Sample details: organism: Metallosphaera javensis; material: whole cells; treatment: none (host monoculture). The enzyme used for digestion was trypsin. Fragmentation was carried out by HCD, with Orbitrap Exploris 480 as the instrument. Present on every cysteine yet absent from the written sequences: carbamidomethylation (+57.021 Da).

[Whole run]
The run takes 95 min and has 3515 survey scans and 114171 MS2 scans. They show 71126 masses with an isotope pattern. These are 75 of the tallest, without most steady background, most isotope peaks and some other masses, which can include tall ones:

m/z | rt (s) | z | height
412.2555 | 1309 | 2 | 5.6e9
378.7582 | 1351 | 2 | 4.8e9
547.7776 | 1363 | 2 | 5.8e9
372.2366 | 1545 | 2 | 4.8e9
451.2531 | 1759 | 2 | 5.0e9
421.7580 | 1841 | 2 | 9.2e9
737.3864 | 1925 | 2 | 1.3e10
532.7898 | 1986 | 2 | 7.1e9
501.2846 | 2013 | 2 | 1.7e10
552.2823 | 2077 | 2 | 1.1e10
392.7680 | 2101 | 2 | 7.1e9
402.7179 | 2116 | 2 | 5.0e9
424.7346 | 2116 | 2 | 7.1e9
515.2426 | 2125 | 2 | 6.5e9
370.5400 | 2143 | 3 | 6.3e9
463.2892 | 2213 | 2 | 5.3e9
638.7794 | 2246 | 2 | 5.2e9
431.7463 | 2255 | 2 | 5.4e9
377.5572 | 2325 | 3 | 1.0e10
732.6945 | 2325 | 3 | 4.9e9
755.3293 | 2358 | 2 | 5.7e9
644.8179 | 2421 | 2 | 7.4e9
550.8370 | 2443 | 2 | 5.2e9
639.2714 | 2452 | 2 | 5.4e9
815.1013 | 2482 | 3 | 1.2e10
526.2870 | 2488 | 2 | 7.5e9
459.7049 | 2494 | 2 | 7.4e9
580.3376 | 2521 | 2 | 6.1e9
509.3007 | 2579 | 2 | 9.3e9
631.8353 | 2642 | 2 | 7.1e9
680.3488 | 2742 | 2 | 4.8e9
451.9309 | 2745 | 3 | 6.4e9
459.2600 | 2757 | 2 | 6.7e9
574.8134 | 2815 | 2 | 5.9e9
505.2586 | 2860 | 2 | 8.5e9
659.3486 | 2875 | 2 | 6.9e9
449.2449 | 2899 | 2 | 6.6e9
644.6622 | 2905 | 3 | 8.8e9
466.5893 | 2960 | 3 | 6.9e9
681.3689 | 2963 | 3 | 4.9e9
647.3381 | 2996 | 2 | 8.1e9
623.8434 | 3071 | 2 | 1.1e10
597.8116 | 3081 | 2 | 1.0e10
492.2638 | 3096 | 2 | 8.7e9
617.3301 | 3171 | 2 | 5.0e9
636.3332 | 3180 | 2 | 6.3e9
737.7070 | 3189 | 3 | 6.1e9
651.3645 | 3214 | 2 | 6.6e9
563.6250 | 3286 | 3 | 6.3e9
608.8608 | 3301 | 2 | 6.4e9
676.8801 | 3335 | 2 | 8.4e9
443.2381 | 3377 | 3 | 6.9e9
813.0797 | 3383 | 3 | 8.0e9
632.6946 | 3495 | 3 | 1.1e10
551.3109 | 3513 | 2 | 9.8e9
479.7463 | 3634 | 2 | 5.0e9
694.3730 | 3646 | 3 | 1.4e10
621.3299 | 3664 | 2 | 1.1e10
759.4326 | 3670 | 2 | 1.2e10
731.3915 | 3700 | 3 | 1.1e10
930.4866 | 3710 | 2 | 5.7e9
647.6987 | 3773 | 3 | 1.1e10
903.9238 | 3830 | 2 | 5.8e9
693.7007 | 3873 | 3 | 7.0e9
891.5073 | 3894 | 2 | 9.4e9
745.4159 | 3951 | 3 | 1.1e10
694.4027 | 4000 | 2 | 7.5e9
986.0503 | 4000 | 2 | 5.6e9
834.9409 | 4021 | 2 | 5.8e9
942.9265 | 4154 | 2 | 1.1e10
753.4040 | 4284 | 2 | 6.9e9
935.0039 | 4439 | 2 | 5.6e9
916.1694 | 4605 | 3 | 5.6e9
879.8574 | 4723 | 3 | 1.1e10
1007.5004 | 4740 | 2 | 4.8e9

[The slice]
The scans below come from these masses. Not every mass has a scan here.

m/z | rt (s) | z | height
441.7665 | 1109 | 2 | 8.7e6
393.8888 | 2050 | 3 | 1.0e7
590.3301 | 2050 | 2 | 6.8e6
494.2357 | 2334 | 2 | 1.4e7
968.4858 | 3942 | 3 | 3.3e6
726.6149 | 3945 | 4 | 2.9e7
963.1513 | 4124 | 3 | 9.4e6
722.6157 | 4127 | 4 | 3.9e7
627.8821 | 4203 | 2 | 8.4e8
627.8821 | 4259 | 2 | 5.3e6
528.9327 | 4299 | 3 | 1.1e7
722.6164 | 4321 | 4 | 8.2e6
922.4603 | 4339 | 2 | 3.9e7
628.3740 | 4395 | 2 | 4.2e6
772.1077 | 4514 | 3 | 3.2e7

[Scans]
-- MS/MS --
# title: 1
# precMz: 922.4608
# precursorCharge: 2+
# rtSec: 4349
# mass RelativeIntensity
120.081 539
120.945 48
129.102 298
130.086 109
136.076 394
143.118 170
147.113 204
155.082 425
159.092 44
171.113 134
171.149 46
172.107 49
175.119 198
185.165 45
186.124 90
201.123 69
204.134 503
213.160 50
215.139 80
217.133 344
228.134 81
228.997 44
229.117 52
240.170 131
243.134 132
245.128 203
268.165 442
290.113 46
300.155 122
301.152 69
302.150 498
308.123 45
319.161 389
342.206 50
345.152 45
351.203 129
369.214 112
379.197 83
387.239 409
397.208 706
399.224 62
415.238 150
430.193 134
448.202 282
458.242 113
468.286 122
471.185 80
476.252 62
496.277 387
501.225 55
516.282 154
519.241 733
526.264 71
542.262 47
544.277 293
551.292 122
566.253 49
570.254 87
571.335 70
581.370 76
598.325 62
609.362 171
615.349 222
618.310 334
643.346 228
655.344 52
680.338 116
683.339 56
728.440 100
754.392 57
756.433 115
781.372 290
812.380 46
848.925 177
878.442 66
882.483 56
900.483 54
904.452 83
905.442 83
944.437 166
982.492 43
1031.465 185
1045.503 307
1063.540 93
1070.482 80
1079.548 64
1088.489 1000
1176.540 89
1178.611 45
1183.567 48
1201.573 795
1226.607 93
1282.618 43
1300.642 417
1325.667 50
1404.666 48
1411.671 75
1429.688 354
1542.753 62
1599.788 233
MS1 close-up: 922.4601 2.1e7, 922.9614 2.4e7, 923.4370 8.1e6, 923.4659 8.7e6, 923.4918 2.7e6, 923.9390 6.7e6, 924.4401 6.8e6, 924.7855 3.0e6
Matched peaks:
* 147.113 = y1
* 204.134 = y2
* 319.161 = y3
* 448.202 = y4
* 519.241 = y5
* 618.310 = y6
* 781.372 = y7
* 944.437 = y8
* 1031.465 = y9
* 1088.489 = y10
* 1201.573 = y11
* 1300.642 = y12
* 1429.688 = y13
* 1599.788 = y15
* 848.925 = y16 2+
* 245.128 = b2
* 302.150 = b3
* 415.238 = b4
* 544.277 = b5
* 643.346 = b6
* 756.433 = b7
* 900.483 = b9
* 1063.540 = b10
* 1226.607 = b11
* 1325.667 = b12
* 129.102 = y1-H2O
* 130.086 = y1-NH3
* 186.124 = y2-H2O
* 301.152 = y3-H2O
* 430.193 = y4-H2O
* 501.225 = y5-H2O
* 1070.482 = y10-H2O
* 1183.567 = y11-H2O
* 1411.671 = y13-H2O
* 526.264 = b5-H2O
* 217.133 = a2
* 387.239 = a4
* 516.282 = a5
* 615.349 = a6
* 143.118 = internal GL-CO
* 155.082 = internal PG
* 171.113 = internal GL
* 185.165 = internal VL-CO
* 201.123 = internal EV-CO
* 213.160 = internal VL
* 215.139 = internal LE-CO
* 229.117 = internal EV
* 243.134 = internal LE
* 268.165 = internal PGL
* 290.113 = internal GSY-H2O
* 300.155 = internal GLE
* 308.123 = internal GSY
* 397.208 = internal PGLE
* 399.224 = internal GLEV
* 471.185 = internal GSYY
* 496.277 = internal PGLEV
* 609.362 = internal PGLEVL
* 120.081 = Imm-F
* 136.076 = Imm-Y
Leading candidate: FPGLEVLGSYYVAEDGK
Probability correct: 99%
Next best: none found

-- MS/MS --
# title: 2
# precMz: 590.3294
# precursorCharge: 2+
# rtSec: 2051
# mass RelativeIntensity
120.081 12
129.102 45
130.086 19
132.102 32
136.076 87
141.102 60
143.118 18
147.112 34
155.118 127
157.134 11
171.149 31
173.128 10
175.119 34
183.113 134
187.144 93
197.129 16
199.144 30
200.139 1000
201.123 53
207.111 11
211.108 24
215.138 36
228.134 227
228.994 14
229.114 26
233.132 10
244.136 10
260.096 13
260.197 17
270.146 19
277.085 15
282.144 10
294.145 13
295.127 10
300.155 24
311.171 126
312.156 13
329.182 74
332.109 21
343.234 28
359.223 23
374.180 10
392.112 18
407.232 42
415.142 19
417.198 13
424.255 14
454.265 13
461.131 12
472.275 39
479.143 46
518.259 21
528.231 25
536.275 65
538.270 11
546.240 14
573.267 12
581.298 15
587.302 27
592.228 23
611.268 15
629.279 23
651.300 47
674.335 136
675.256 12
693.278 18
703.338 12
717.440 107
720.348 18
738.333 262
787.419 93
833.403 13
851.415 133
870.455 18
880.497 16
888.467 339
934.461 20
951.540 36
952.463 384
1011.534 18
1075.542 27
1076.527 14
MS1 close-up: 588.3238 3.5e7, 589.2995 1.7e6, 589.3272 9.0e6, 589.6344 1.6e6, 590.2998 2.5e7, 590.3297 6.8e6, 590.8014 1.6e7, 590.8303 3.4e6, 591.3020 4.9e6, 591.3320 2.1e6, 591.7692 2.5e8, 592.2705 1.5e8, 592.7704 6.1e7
Matched peaks:
* 175.119 = y1
* 717.440 = y6
* 359.223 = y6 2+
* 880.497 = y7
* 951.540 = y8
* 300.155 = b3
* 211.108 = b2-H2O
* 282.144 = b3-H2O
* 201.123 = a2
* 120.081 = Imm-F
* 136.076 = Imm-Y
Leading candidate: EVAYPLGFKR
Probability correct: 90%
Next best: none found
Likely co-fragmented peptide: NITISDEM[Oxidation]IK [z=2] - y1 147.112, b2 228.134, y2 260.197, b3 329.182, y3 407.232, y4 536.275, y5 651.300, y6 738.333, y7 851.415, y8 952.463

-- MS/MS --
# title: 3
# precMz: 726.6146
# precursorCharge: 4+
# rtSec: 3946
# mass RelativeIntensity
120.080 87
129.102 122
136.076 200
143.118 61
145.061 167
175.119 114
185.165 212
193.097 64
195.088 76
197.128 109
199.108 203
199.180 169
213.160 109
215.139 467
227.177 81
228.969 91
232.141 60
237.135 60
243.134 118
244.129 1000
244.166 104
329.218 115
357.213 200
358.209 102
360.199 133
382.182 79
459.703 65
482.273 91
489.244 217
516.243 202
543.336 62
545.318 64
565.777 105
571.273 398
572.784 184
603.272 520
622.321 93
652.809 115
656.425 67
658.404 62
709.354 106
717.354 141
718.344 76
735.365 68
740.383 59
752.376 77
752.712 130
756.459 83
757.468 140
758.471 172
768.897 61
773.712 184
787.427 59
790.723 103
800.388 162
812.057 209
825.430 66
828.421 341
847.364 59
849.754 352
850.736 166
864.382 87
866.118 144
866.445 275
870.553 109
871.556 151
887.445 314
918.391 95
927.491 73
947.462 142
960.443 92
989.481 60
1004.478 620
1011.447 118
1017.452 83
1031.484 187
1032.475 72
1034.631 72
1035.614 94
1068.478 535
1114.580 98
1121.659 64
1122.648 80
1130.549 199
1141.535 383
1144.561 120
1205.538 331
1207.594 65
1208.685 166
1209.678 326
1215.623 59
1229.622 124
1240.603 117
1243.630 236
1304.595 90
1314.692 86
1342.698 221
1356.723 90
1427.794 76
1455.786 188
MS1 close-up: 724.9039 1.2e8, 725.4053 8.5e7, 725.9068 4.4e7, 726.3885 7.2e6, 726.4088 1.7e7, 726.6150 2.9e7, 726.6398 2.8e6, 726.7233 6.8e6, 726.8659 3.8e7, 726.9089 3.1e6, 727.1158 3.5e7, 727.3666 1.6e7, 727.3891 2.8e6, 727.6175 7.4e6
Matched peaks:
* 175.119 = y1
* 232.141 = y2
* 360.199 = y3
* 489.244 = y4
* 717.354 = y6
* 864.382 = y7
* 1011.447 = y8
* 1068.478 = y9
* 1205.538 = y10
* 603.272 = y10 2+
* 1304.595 = y11
* 652.809 = y11 2+
* 709.354 = y12 2+
* 735.365 = y19 3+
* 773.712 = y20 3+
* 812.057 = y21 3+
* 849.754 = y22 3+
* 887.445 = y23 3+
* 145.061 = b2
* 244.129 = b3
* 357.213 = b4
* 927.491 = b9
* 800.388 = y7-CH4SO
* 847.364 = y7-NH3
* 947.462 = y8-CH4SO
* 1004.478 = y9-CH4SO
* 1141.535 = y10-CH4SO
* 571.273 = y10-CH4SO 2+
* 1240.603 = y11-CH4SO
* 329.218 = a4
* 120.080 = Imm-F
* 136.076 = Imm-Y
Leading candidate: SGVILDDRAPYEAVLVHGFM[Oxidation]LDEQGR
Probability correct: 99%
Next best: none found

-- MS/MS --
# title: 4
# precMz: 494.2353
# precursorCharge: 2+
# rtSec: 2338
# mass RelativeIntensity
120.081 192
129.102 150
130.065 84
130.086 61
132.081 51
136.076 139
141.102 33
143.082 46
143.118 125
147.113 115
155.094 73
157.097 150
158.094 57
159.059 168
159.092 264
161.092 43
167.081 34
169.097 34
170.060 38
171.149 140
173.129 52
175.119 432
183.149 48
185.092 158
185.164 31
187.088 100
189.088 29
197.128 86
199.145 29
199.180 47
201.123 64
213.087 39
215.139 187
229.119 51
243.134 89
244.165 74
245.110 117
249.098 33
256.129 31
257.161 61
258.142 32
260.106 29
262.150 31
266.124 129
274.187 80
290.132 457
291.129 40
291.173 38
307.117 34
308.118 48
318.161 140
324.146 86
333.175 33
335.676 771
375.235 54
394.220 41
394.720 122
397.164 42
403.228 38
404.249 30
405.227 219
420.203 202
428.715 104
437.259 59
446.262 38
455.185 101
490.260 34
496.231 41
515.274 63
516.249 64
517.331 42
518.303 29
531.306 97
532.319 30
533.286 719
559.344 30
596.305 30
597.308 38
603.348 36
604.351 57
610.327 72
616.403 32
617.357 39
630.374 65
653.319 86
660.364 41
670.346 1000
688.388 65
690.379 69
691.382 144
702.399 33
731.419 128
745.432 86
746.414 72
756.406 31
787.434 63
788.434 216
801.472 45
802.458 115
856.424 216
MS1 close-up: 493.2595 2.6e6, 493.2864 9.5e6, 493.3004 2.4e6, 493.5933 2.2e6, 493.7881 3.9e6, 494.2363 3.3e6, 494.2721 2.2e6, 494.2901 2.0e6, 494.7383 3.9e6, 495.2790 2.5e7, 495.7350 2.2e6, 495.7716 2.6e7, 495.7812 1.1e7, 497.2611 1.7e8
Matched peaks:
* 175.119 = y1
* 274.187 = y2
* 405.227 = y3
* 533.286 = y4
* 670.346 = y5
* 335.676 = y5 2+
* 856.424 = y6
* 428.715 = y6 2+
* 455.185 = b3
* 158.094 = y1-NH3
* 257.161 = y2-NH3
* 515.274 = y4-H2O
* 653.319 = y5-NH3
* 420.203 = y6-NH3 2+
* 290.132 = a2
* 260.106 = internal QM
* 266.124 = internal HQ
* 324.146 = internal WH
* 397.164 = internal HQM
* 496.231 = internal HQMV
* 159.092 = Imm-W
Leading candidate: MWHQMVR
Probability correct: 99%
Next best: none found

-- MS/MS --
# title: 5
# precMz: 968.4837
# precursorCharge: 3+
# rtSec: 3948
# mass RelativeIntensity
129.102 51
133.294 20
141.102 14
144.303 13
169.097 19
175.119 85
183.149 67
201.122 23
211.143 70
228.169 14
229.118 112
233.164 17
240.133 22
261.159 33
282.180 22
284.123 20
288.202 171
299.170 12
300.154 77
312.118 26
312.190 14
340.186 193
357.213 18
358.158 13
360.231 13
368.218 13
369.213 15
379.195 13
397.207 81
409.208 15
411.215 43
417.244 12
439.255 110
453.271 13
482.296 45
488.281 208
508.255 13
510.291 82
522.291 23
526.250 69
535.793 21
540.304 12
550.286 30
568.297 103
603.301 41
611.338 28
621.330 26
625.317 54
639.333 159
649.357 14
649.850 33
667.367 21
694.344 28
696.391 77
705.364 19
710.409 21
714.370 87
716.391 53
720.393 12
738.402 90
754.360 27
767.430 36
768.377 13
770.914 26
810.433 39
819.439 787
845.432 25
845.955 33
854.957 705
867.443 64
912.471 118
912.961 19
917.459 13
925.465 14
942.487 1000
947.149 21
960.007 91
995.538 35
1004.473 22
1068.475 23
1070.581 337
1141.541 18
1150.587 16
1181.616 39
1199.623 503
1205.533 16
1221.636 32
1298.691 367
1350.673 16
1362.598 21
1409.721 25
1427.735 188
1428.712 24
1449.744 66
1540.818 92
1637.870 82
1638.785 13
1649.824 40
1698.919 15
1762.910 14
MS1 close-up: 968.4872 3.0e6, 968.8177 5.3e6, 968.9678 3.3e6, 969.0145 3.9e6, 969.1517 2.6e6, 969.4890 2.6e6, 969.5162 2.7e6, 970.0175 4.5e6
The same neutral mass as scan 3, in a different charge state and at about the same time. The peaks in common include scan 3's b4, y1, y9 and y10.
Matched peaks:
* 175.119 = y1
* 1068.475 = y9
* 1205.533 = y10
* 357.213 = b4
* 694.344 = b13 2+
* 1150.587 = b21 2+
* 1004.473 = y9-CH4SO
* 1141.541 = y10-CH4SO
* 947.149 = p-CH4SO 3+
Leading candidate: SGVILDDRAPYEAVLVHGFM[Oxidation]LDEQGR
Probability correct: 60%
Next best: none of these (40%)

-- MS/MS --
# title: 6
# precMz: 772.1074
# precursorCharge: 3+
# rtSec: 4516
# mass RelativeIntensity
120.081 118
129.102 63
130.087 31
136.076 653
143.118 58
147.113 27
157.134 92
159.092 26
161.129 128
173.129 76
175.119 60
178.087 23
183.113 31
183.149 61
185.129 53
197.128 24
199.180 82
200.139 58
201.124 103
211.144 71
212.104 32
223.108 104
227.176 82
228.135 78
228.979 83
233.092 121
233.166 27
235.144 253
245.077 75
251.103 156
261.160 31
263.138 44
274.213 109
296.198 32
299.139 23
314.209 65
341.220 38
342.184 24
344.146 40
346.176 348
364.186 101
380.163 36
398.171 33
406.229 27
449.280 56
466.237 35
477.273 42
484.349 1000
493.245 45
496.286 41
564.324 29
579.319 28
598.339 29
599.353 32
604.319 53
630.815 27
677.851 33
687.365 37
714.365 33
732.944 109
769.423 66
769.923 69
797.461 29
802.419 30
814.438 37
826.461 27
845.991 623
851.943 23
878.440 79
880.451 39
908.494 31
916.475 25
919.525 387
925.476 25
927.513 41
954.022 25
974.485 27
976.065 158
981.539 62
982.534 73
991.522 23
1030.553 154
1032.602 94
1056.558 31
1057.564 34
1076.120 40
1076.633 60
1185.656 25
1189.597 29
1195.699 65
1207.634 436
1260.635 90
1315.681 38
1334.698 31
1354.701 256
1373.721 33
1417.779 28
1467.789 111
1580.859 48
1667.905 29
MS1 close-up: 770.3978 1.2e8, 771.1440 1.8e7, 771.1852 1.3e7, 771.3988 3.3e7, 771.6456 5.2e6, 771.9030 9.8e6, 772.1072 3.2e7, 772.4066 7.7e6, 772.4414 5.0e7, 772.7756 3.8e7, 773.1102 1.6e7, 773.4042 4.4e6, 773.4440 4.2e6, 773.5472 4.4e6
Matched peaks: -
Leading candidate: none found

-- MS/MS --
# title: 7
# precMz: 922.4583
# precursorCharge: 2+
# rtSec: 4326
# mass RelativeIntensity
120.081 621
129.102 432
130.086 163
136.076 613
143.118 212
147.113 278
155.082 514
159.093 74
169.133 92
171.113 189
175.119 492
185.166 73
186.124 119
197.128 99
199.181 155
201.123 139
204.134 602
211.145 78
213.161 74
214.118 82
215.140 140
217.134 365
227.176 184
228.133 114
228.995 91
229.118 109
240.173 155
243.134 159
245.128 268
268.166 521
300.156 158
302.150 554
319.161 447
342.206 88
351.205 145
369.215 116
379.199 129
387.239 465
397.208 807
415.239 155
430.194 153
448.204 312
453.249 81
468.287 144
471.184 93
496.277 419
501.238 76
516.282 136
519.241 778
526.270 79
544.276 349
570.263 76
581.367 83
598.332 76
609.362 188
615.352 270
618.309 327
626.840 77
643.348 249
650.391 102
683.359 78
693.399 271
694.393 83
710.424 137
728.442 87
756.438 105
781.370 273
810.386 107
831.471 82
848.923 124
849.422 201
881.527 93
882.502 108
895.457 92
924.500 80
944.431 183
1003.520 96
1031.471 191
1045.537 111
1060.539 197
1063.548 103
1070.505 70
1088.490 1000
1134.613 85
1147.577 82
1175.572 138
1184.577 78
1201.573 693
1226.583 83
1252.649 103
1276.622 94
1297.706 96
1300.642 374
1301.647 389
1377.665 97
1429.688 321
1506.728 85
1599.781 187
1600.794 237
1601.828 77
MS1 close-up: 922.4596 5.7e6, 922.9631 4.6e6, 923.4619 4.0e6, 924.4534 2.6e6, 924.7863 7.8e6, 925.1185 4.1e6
The same precursor as scan 1 and at about the same time. Recurring here: scan 1's y8, y9, y10, y11, y12, y13, y15 and y16 2+.
Matched peaks:
* 147.113 = y1
* 204.134 = y2
* 319.161 = y3
* 448.204 = y4
* 519.241 = y5
* 618.309 = y6
* 781.370 = y7
* 944.431 = y8
* 1031.471 = y9
* 1088.490 = y10
* 1201.573 = y11
* 1300.642 = y12
* 1429.688 = y13
* 1599.781 = y15
* 848.923 = y16 2+
* 245.128 = b2
* 302.150 = b3
* 415.239 = b4
* 544.276 = b5
* 643.348 = b6
* 1063.548 = b10
* 129.102 = y1-H2O
* 130.086 = y1-NH3
* 186.124 = y2-H2O
* 430.194 = y4-H2O
* 526.270 = b5-H2O
* 1045.537 = b10-H2O
* 217.134 = a2
* 387.239 = a4
* 516.282 = a5
* 615.352 = a6
* 143.118 = internal GL-CO
* 155.082 = internal PG
* 171.113 = internal GL
* 185.166 = internal VL-CO
* 201.123 = internal EV-CO
* 213.161 = internal VL
* 215.140 = internal LE-CO
* 229.118 = internal EV
* 243.134 = internal LE
* 268.166 = internal PGL
* 300.156 = internal GLE
* 397.208 = internal PGLE
* 471.184 = internal GSYY
* 496.277 = internal PGLEV
* 609.362 = internal PGLEVL
* 120.081 = Imm-F
* 136.076 = Imm-Y
* 849.422 = y16 2+ isotope
* 1301.647 = y12 isotope
* 1600.794 = y15 isotope
Leading candidate: FPGLEVLGSYYVAEDGK
Probability correct: 99%
Next best: none found

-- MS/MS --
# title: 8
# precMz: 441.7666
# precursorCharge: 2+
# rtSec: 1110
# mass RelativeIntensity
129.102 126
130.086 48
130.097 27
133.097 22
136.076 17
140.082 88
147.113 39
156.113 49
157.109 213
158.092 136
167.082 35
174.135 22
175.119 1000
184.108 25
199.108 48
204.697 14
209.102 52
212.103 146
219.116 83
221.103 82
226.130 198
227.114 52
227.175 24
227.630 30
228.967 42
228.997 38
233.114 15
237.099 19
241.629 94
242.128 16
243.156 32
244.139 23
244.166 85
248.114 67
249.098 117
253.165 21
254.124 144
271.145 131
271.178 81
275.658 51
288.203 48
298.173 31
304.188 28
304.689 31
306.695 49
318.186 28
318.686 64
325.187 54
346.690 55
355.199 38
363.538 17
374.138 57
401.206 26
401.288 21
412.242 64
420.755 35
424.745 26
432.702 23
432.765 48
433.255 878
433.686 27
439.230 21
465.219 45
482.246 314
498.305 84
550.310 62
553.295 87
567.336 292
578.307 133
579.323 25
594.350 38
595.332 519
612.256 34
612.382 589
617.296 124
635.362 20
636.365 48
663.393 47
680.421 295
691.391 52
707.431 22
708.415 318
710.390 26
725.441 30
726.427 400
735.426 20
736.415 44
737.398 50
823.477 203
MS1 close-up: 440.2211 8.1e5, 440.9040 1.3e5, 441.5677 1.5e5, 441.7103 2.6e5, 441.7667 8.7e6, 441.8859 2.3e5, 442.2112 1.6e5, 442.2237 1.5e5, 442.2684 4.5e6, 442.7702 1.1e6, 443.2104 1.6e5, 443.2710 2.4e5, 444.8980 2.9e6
Matched peaks:
* 175.119 = y1
* 288.203 = y2
* 401.288 = y3
* 612.382 = y5
* 306.695 = y5 2+
* 726.427 = y6
* 482.246 = b4
* 241.629 = b4 2+
* 595.332 = b5
* 708.415 = b6
* 157.109 = y1-H2O
* 158.092 = y1-NH3
* 271.178 = y2-NH3
* 498.305 = y4-NH3
* 355.199 = y6-NH3 2+
* 254.124 = b2-NH3
* 465.219 = b4-NH3
* 233.114 = b4-NH3 2+
* 578.307 = b5-NH3
* 691.391 = b6-NH3
* 243.156 = a2
* 567.336 = a5
* 680.421 = a6
* 432.765 = p-H2O 2+
* 433.255 = p-NH3 2+
* 184.108 = internal NP-CO
* 212.103 = internal NP
* 227.175 = internal II
* 325.187 = internal PNI
* 439.230 = internal NPNI
* 242.128 = b4 2+ isotope
Leading candidate: RNPNIIR
Probability correct: 98%
Next best: none found

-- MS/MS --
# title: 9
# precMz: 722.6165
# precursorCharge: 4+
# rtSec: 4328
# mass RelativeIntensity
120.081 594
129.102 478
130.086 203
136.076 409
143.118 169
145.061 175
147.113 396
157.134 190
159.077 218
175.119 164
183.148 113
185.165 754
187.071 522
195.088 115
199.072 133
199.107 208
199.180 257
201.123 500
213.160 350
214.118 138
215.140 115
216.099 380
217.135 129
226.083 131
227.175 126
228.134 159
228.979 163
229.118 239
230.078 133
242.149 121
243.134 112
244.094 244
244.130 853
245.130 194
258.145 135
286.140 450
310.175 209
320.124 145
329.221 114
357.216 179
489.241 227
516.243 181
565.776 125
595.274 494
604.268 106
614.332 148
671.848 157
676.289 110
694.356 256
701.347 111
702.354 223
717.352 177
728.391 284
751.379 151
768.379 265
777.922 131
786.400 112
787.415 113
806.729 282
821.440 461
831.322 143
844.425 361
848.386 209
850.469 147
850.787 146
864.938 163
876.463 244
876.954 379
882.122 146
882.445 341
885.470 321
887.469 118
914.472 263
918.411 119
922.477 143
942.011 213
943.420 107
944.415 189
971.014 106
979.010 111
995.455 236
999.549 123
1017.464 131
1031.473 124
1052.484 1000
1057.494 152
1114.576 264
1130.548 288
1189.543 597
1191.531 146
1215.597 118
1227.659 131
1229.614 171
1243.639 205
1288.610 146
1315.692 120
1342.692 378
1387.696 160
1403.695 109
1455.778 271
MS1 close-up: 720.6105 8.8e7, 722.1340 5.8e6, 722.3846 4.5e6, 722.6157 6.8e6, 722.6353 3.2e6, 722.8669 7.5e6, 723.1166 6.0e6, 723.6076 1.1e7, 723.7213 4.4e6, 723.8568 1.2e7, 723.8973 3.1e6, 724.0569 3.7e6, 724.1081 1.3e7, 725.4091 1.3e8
Against scan 3, this peptide measures about 15.99 Da lighter. Shared peaks include scan 3's b2, b3, b4, y1, y4 and y6. Moved by the same mass, divided by the ion's charge: scan 3's y7 to 848.386, y8 to 995.455, y9 to 1052.484, y10 to 1189.543, y10 2+ to 595.274.
Matched peaks:
* 175.119 = y1
* 489.241 = y4
* 604.268 = y5
* 717.352 = y6
* 848.386 = y7
* 995.455 = y8
* 1052.484 = y9
* 1189.543 = y10
* 595.274 = y10 2+
* 1288.610 = y11
* 701.347 = y12 2+
* 786.400 = y14 2+
* 768.379 = y20 3+
* 806.729 = y21 3+
* 844.425 = y22 3+
* 882.122 = y23 3+
* 145.061 = b2
* 244.130 = b3
* 357.216 = b4
* 1387.696 = b13
* 694.356 = b13 2+
* 329.221 = a4
* 120.081 = Imm-F
* 136.076 = Imm-Y
Leading candidate: SGVILDDRAPYEAVLVHGFMLDEQGR
Probability correct: 99%
Next best: none found

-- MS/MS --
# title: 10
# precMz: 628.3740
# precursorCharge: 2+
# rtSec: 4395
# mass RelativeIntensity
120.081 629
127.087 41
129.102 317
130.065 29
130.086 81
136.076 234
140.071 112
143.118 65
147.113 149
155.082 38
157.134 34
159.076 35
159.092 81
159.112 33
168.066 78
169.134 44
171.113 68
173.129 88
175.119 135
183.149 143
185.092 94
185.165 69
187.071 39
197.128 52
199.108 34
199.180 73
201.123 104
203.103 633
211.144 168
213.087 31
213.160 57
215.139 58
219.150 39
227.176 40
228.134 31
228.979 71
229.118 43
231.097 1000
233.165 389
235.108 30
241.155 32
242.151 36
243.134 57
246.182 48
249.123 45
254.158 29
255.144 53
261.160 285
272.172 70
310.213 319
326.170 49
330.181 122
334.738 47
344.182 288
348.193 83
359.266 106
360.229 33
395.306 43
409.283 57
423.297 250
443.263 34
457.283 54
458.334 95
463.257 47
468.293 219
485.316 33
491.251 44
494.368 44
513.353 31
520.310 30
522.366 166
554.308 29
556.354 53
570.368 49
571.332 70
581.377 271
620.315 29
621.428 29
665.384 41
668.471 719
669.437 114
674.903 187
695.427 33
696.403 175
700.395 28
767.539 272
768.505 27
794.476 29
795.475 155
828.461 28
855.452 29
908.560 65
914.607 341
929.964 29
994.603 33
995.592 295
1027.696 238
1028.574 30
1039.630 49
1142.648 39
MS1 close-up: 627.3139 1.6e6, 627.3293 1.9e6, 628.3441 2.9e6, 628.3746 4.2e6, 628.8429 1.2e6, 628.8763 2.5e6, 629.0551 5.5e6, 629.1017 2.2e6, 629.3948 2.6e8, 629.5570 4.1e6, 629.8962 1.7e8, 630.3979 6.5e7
Matched peaks:
* 175.119 = y1
* 272.172 = y2
* 468.293 = y4
* 581.377 = y5
* 696.403 = y6
* 795.475 = y7
* 908.560 = y8
* 995.592 = y9
* 1142.648 = y10
* 261.160 = b2
* 348.193 = b3
* 255.144 = y2-NH3
* 330.181 = b3-H2O
* 443.263 = b4-H2O
* 233.165 = a2
* 310.213 = internal IPV
* 326.170 = internal N[Deamidated]IP
* 120.081 = Imm-F
Leading candidate: LFSLVN[Deamidated]IPVPR
Probability correct: 99%
Next best: none found

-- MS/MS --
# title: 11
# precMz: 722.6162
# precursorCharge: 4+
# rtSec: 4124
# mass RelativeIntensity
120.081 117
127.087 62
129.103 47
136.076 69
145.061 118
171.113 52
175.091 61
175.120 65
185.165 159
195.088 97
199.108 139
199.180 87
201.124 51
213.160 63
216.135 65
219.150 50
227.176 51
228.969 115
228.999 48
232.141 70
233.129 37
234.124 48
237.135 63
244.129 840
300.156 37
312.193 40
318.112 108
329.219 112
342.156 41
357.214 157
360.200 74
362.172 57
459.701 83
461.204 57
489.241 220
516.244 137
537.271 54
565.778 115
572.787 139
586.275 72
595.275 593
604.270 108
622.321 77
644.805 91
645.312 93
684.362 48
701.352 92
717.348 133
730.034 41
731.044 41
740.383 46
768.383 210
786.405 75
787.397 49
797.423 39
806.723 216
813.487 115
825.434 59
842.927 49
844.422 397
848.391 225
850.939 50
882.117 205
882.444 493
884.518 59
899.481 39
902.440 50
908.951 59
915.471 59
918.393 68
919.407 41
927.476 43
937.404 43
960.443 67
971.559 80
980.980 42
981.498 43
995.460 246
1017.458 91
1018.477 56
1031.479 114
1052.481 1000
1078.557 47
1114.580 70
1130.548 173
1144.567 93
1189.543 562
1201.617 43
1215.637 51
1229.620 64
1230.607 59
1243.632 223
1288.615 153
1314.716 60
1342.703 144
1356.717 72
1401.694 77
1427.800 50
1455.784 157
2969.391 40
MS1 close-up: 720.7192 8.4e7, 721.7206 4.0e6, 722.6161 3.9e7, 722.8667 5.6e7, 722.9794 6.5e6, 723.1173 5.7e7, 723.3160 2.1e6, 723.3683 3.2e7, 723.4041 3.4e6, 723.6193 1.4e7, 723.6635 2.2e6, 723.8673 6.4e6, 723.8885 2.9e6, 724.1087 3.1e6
The same precursor as scan 9, but 3 min earlier. The peaks in common include that scan's y10 2+, y11, y12 2+, y14 2+, y20 3+, y21 3+, y22 3+ and y23 3+.
Matched peaks:
* 175.120 = y1
* 232.141 = y2
* 360.200 = y3
* 489.241 = y4
* 604.270 = y5
* 717.348 = y6
* 848.391 = y7
* 995.460 = y8
* 1052.481 = y9
* 1189.543 = y10
* 595.275 = y10 2+
* 1288.615 = y11
* 644.805 = y11 2+
* 1401.694 = y12
* 701.352 = y12 2+
* 786.405 = y14 2+
* 850.939 = y15 2+
* 980.980 = y17 2+
* 730.034 = y19 3+
* 768.383 = y20 3+
* 806.723 = y21 3+
* 844.422 = y22 3+
* 882.117 = y23 3+
* 145.061 = b2
* 244.129 = b3
* 357.214 = b4
* 586.275 = y10-H2O 2+
* 216.135 = a3
* 329.219 = a4
* 171.113 = internal AV
* 185.165 = internal VI-CO
* 195.088 = internal HG
* 199.180 = internal IL-CO
* 213.160 = internal VI
* 227.176 = internal IL
* 237.135 = internal VH
* 300.156 = internal EAV
* 342.156 = internal HGF
* 461.204 = internal APYE
* 120.081 = Imm-F
* 136.076 = Imm-Y
* 645.312 = y11 2+ isotope
* 882.444 = y23 3+ isotope
Leading candidate: SGVILDDRAPYEAVLVHGFMLDEQGR
Probability correct: 99%
Next best: none found

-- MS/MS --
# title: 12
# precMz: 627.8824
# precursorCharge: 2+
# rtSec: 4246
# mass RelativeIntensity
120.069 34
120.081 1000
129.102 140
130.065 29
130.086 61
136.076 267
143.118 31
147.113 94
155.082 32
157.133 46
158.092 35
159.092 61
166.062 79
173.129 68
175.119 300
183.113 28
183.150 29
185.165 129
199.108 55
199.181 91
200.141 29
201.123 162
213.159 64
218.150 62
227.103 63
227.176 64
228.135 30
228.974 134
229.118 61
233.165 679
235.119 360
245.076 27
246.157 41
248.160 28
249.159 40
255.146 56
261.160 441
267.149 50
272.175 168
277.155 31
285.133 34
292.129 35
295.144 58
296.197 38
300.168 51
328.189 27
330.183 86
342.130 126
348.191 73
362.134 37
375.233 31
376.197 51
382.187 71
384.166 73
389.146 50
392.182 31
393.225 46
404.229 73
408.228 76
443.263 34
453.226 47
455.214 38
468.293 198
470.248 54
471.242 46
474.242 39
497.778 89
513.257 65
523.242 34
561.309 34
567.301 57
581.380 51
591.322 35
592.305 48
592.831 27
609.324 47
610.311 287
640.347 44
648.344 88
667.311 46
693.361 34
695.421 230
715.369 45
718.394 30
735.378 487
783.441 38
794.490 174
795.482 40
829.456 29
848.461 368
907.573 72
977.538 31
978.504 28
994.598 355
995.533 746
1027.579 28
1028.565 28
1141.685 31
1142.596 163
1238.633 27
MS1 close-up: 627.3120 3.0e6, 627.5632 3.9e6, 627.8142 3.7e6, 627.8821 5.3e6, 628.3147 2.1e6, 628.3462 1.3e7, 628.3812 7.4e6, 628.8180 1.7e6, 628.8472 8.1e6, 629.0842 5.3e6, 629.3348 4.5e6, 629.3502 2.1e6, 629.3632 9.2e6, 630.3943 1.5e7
Against scan 10, the neutral mass is about 0.98 Da lighter. The peaks in common include scan 10's b2, b3, y1, y2, y4 and y5. Shifted by that mass: that scan's y6 to 695.421, y7 to 794.490, y8 to 907.573, y9 to 994.598, y10 to 1141.685.
Matched peaks:
* 175.119 = y1
* 272.175 = y2
* 468.293 = y4
* 581.380 = y5
* 695.421 = y6
* 794.490 = y7
* 907.573 = y8
* 994.598 = y9
* 1141.685 = y10
* 261.160 = b2
* 348.191 = b3
* 158.092 = y1-NH3
* 255.146 = y2-NH3
* 330.183 = b3-H2O
* 443.263 = b4-H2O
* 233.165 = a2
* 120.081 = Imm-F
Leading candidate: LFSLVNIPVPR
Probability correct: 99%
Next best: none found
Likely co-fragmented peptide: IFFLSSWTVR [z=2] - y3 375.233, b3 408.228, y5 648.344, y6 735.378, y7 848.461, y8 995.533, y9 1142.596

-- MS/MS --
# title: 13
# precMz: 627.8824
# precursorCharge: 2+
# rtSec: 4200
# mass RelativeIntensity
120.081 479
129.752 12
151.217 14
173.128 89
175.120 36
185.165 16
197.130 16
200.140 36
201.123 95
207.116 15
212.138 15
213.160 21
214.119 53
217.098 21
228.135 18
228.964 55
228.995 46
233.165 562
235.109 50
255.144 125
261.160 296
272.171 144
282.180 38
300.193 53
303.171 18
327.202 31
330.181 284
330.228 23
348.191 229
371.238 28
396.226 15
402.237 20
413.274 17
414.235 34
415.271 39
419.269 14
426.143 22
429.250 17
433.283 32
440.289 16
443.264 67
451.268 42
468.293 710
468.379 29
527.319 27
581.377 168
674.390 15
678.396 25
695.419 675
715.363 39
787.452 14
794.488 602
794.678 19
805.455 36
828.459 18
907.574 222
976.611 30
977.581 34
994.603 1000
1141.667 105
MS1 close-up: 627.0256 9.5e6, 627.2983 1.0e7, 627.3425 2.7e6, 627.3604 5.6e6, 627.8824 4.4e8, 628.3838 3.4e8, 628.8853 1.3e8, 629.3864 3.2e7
The same precursor as scan 12. The peaks in common include that scan's y2, y4, y5, y6, y7, y8, y9 and y10.
Matched peaks:
* 175.120 = y1
* 272.171 = y2
* 371.238 = y3
* 468.293 = y4
* 581.377 = y5
* 695.419 = y6
* 794.488 = y7
* 907.574 = y8
* 994.603 = y9
* 1141.667 = y10
* 261.160 = b2
* 348.191 = b3
* 674.390 = b6
* 255.144 = y2-NH3
* 451.268 = y4-NH3
* 678.396 = y6-NH3
* 977.581 = y9-NH3
* 330.181 = b3-H2O
* 443.264 = b4-H2O
* 233.165 = a2
* 173.128 = internal SL-CO
* 185.165 = internal LV-CO
* 197.130 = internal PV
* 200.140 = internal NI-CO
* 201.123 = internal SL
* 213.160 = internal LV
* 214.119 = internal VN
* 217.098 = internal FS-H2O
* 228.135 = internal NI
* 235.109 = internal FS
* 282.180 = internal SLV-H2O
* 300.193 = internal SLV
* 327.202 = internal LVN
* 414.235 = internal SLVN
* 440.289 = internal LVNI
* 120.081 = Imm-F
Leading candidate: LFSLVNIPVPR
Probability correct: 99%
Next best: none found

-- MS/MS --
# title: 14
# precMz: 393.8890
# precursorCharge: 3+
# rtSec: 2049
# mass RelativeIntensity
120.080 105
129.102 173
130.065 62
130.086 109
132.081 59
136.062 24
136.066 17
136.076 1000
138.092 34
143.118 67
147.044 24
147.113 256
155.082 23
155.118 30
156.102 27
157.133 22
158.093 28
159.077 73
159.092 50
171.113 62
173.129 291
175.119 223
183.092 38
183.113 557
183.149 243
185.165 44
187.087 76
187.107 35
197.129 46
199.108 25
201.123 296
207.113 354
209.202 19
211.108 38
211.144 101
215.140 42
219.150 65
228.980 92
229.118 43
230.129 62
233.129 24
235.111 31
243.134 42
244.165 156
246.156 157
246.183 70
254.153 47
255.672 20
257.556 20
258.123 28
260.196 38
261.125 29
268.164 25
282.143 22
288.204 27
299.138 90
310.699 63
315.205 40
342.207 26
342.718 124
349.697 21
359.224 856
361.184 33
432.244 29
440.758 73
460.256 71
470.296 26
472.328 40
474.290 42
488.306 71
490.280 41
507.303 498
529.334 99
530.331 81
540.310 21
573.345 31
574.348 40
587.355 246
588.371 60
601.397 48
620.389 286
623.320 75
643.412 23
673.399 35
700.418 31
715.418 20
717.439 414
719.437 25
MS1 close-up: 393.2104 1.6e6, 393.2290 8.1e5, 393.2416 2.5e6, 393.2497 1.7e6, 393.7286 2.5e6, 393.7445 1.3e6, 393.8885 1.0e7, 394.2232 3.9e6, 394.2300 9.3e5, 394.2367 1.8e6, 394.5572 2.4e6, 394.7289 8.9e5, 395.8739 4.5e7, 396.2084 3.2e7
The same neutral mass as scan 2, in a different charge state and at about the same time. The peaks in common include that scan's y1, y6 and y6 2+.
Matched peaks:
* 175.119 = y1
* 507.303 = y4
* 254.153 = y4 2+
* 620.389 = y5
* 310.699 = y5 2+
* 717.439 = y6
* 359.224 = y6 2+
* 440.758 = y7 2+
* 229.118 = b2
* 158.093 = y1-NH3
* 490.280 = y4-NH3
* 700.418 = y6-NH3
* 432.244 = y7-NH3 2+
* 211.108 = b2-H2O
* 282.143 = b3-H2O
* 201.123 = a2
* 143.118 = internal VA-CO
* 171.113 = internal VA
* 183.149 = internal PL-CO
* 211.144 = internal PL
* 233.129 = internal YP-CO
* 261.125 = internal YP
* 268.164 = internal PLG
* 120.080 = Imm-F
* 136.076 = Imm-Y
Leading candidate: EVAYPLGFKR
Probability correct: 99%
Next best: none found

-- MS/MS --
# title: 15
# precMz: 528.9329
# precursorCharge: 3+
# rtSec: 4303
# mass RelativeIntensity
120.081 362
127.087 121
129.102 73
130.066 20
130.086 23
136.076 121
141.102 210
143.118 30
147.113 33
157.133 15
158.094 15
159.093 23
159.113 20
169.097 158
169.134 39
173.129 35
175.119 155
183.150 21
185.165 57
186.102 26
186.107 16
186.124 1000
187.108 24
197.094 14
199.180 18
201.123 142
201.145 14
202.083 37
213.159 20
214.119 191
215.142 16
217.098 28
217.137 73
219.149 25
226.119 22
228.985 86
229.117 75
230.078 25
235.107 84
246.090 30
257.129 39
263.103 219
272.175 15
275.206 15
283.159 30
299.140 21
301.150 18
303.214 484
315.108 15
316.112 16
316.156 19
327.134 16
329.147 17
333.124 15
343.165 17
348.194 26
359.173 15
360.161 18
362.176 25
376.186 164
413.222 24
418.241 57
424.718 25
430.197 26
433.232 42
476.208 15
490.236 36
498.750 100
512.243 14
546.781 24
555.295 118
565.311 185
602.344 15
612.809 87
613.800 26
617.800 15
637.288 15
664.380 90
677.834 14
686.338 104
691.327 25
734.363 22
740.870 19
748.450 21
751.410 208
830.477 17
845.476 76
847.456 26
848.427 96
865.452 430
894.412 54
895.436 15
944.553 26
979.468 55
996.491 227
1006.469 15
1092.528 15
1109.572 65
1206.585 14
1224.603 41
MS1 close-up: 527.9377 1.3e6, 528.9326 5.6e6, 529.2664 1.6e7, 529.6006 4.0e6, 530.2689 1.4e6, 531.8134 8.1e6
Matched peaks:
* 175.119 = y1
* 303.214 = y2
* 418.241 = y3
* 565.311 = y4
* 283.159 = y4 2+
* 664.380 = y5
* 751.410 = y6
* 865.452 = y7
* 433.232 = y7 2+
* 996.491 = y8
* 498.750 = y8 2+
* 1109.572 = y9
* 555.295 = y9 2+
* 1224.603 = y10
* 612.809 = y10 2+
* 686.338 = y11 2+
* 214.119 = b2
* 476.208 = b4
* 158.094 = y1-NH3
* 848.427 = y7-NH3
* 424.718 = y7-NH3 2+
* 979.468 = y8-NH3
* 490.236 = y8-NH3 2+
* 546.781 = y9-NH3 2+
* 1206.585 = y10-H2O
* 677.834 = y11-NH3 2+
* 197.094 = b2-NH3
* 186.124 = a2
* 159.113 = internal SV-CO
* 169.097 = internal SV-H2O
* 187.108 = internal SV
* 201.123 = internal DL-CO
* 202.083 = internal NS
* 229.117 = internal DL
* 235.107 = internal FD-CO
* 246.090 = internal MN
* 263.103 = internal FD
* 301.150 = internal NSV
* 333.124 = internal MNS
* 359.173 = internal LMN
* 360.161 = internal DLM
* 376.186 = internal FDL
* 120.081 = Imm-F
Leading candidate: NVFDLMNSVFDKR
Probability correct: 99%
Next best: none found

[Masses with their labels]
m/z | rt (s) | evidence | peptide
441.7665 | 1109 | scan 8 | RNPNIIR
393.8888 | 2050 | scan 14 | EVAYPLGFKR
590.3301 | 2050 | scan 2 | EVAYPLGFKR
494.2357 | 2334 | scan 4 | MWHQMVR
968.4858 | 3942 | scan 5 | SGVILDDRAPYEAVLVHGFM[Oxidation]LDEQGR (uncertain)
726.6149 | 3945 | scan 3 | SGVILDDRAPYEAVLVHGFM[Oxidation]LDEQGR
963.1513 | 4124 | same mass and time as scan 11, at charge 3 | SGVILDDRAPYEAVLVHGFMLDEQGR
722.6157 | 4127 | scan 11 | SGVILDDRAPYEAVLVHGFMLDEQGR
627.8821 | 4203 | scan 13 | LFSLVNIPVPR
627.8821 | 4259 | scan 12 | LFSLVNIPVPR
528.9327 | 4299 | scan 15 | NVFDLMNSVFDKR
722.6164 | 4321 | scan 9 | SGVILDDRAPYEAVLVHGFMLDEQGR
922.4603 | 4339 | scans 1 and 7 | FPGLEVLGSYYVAEDGK
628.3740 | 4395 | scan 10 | LFSLVN[Deamidated]IPVPR
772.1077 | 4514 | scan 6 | unknown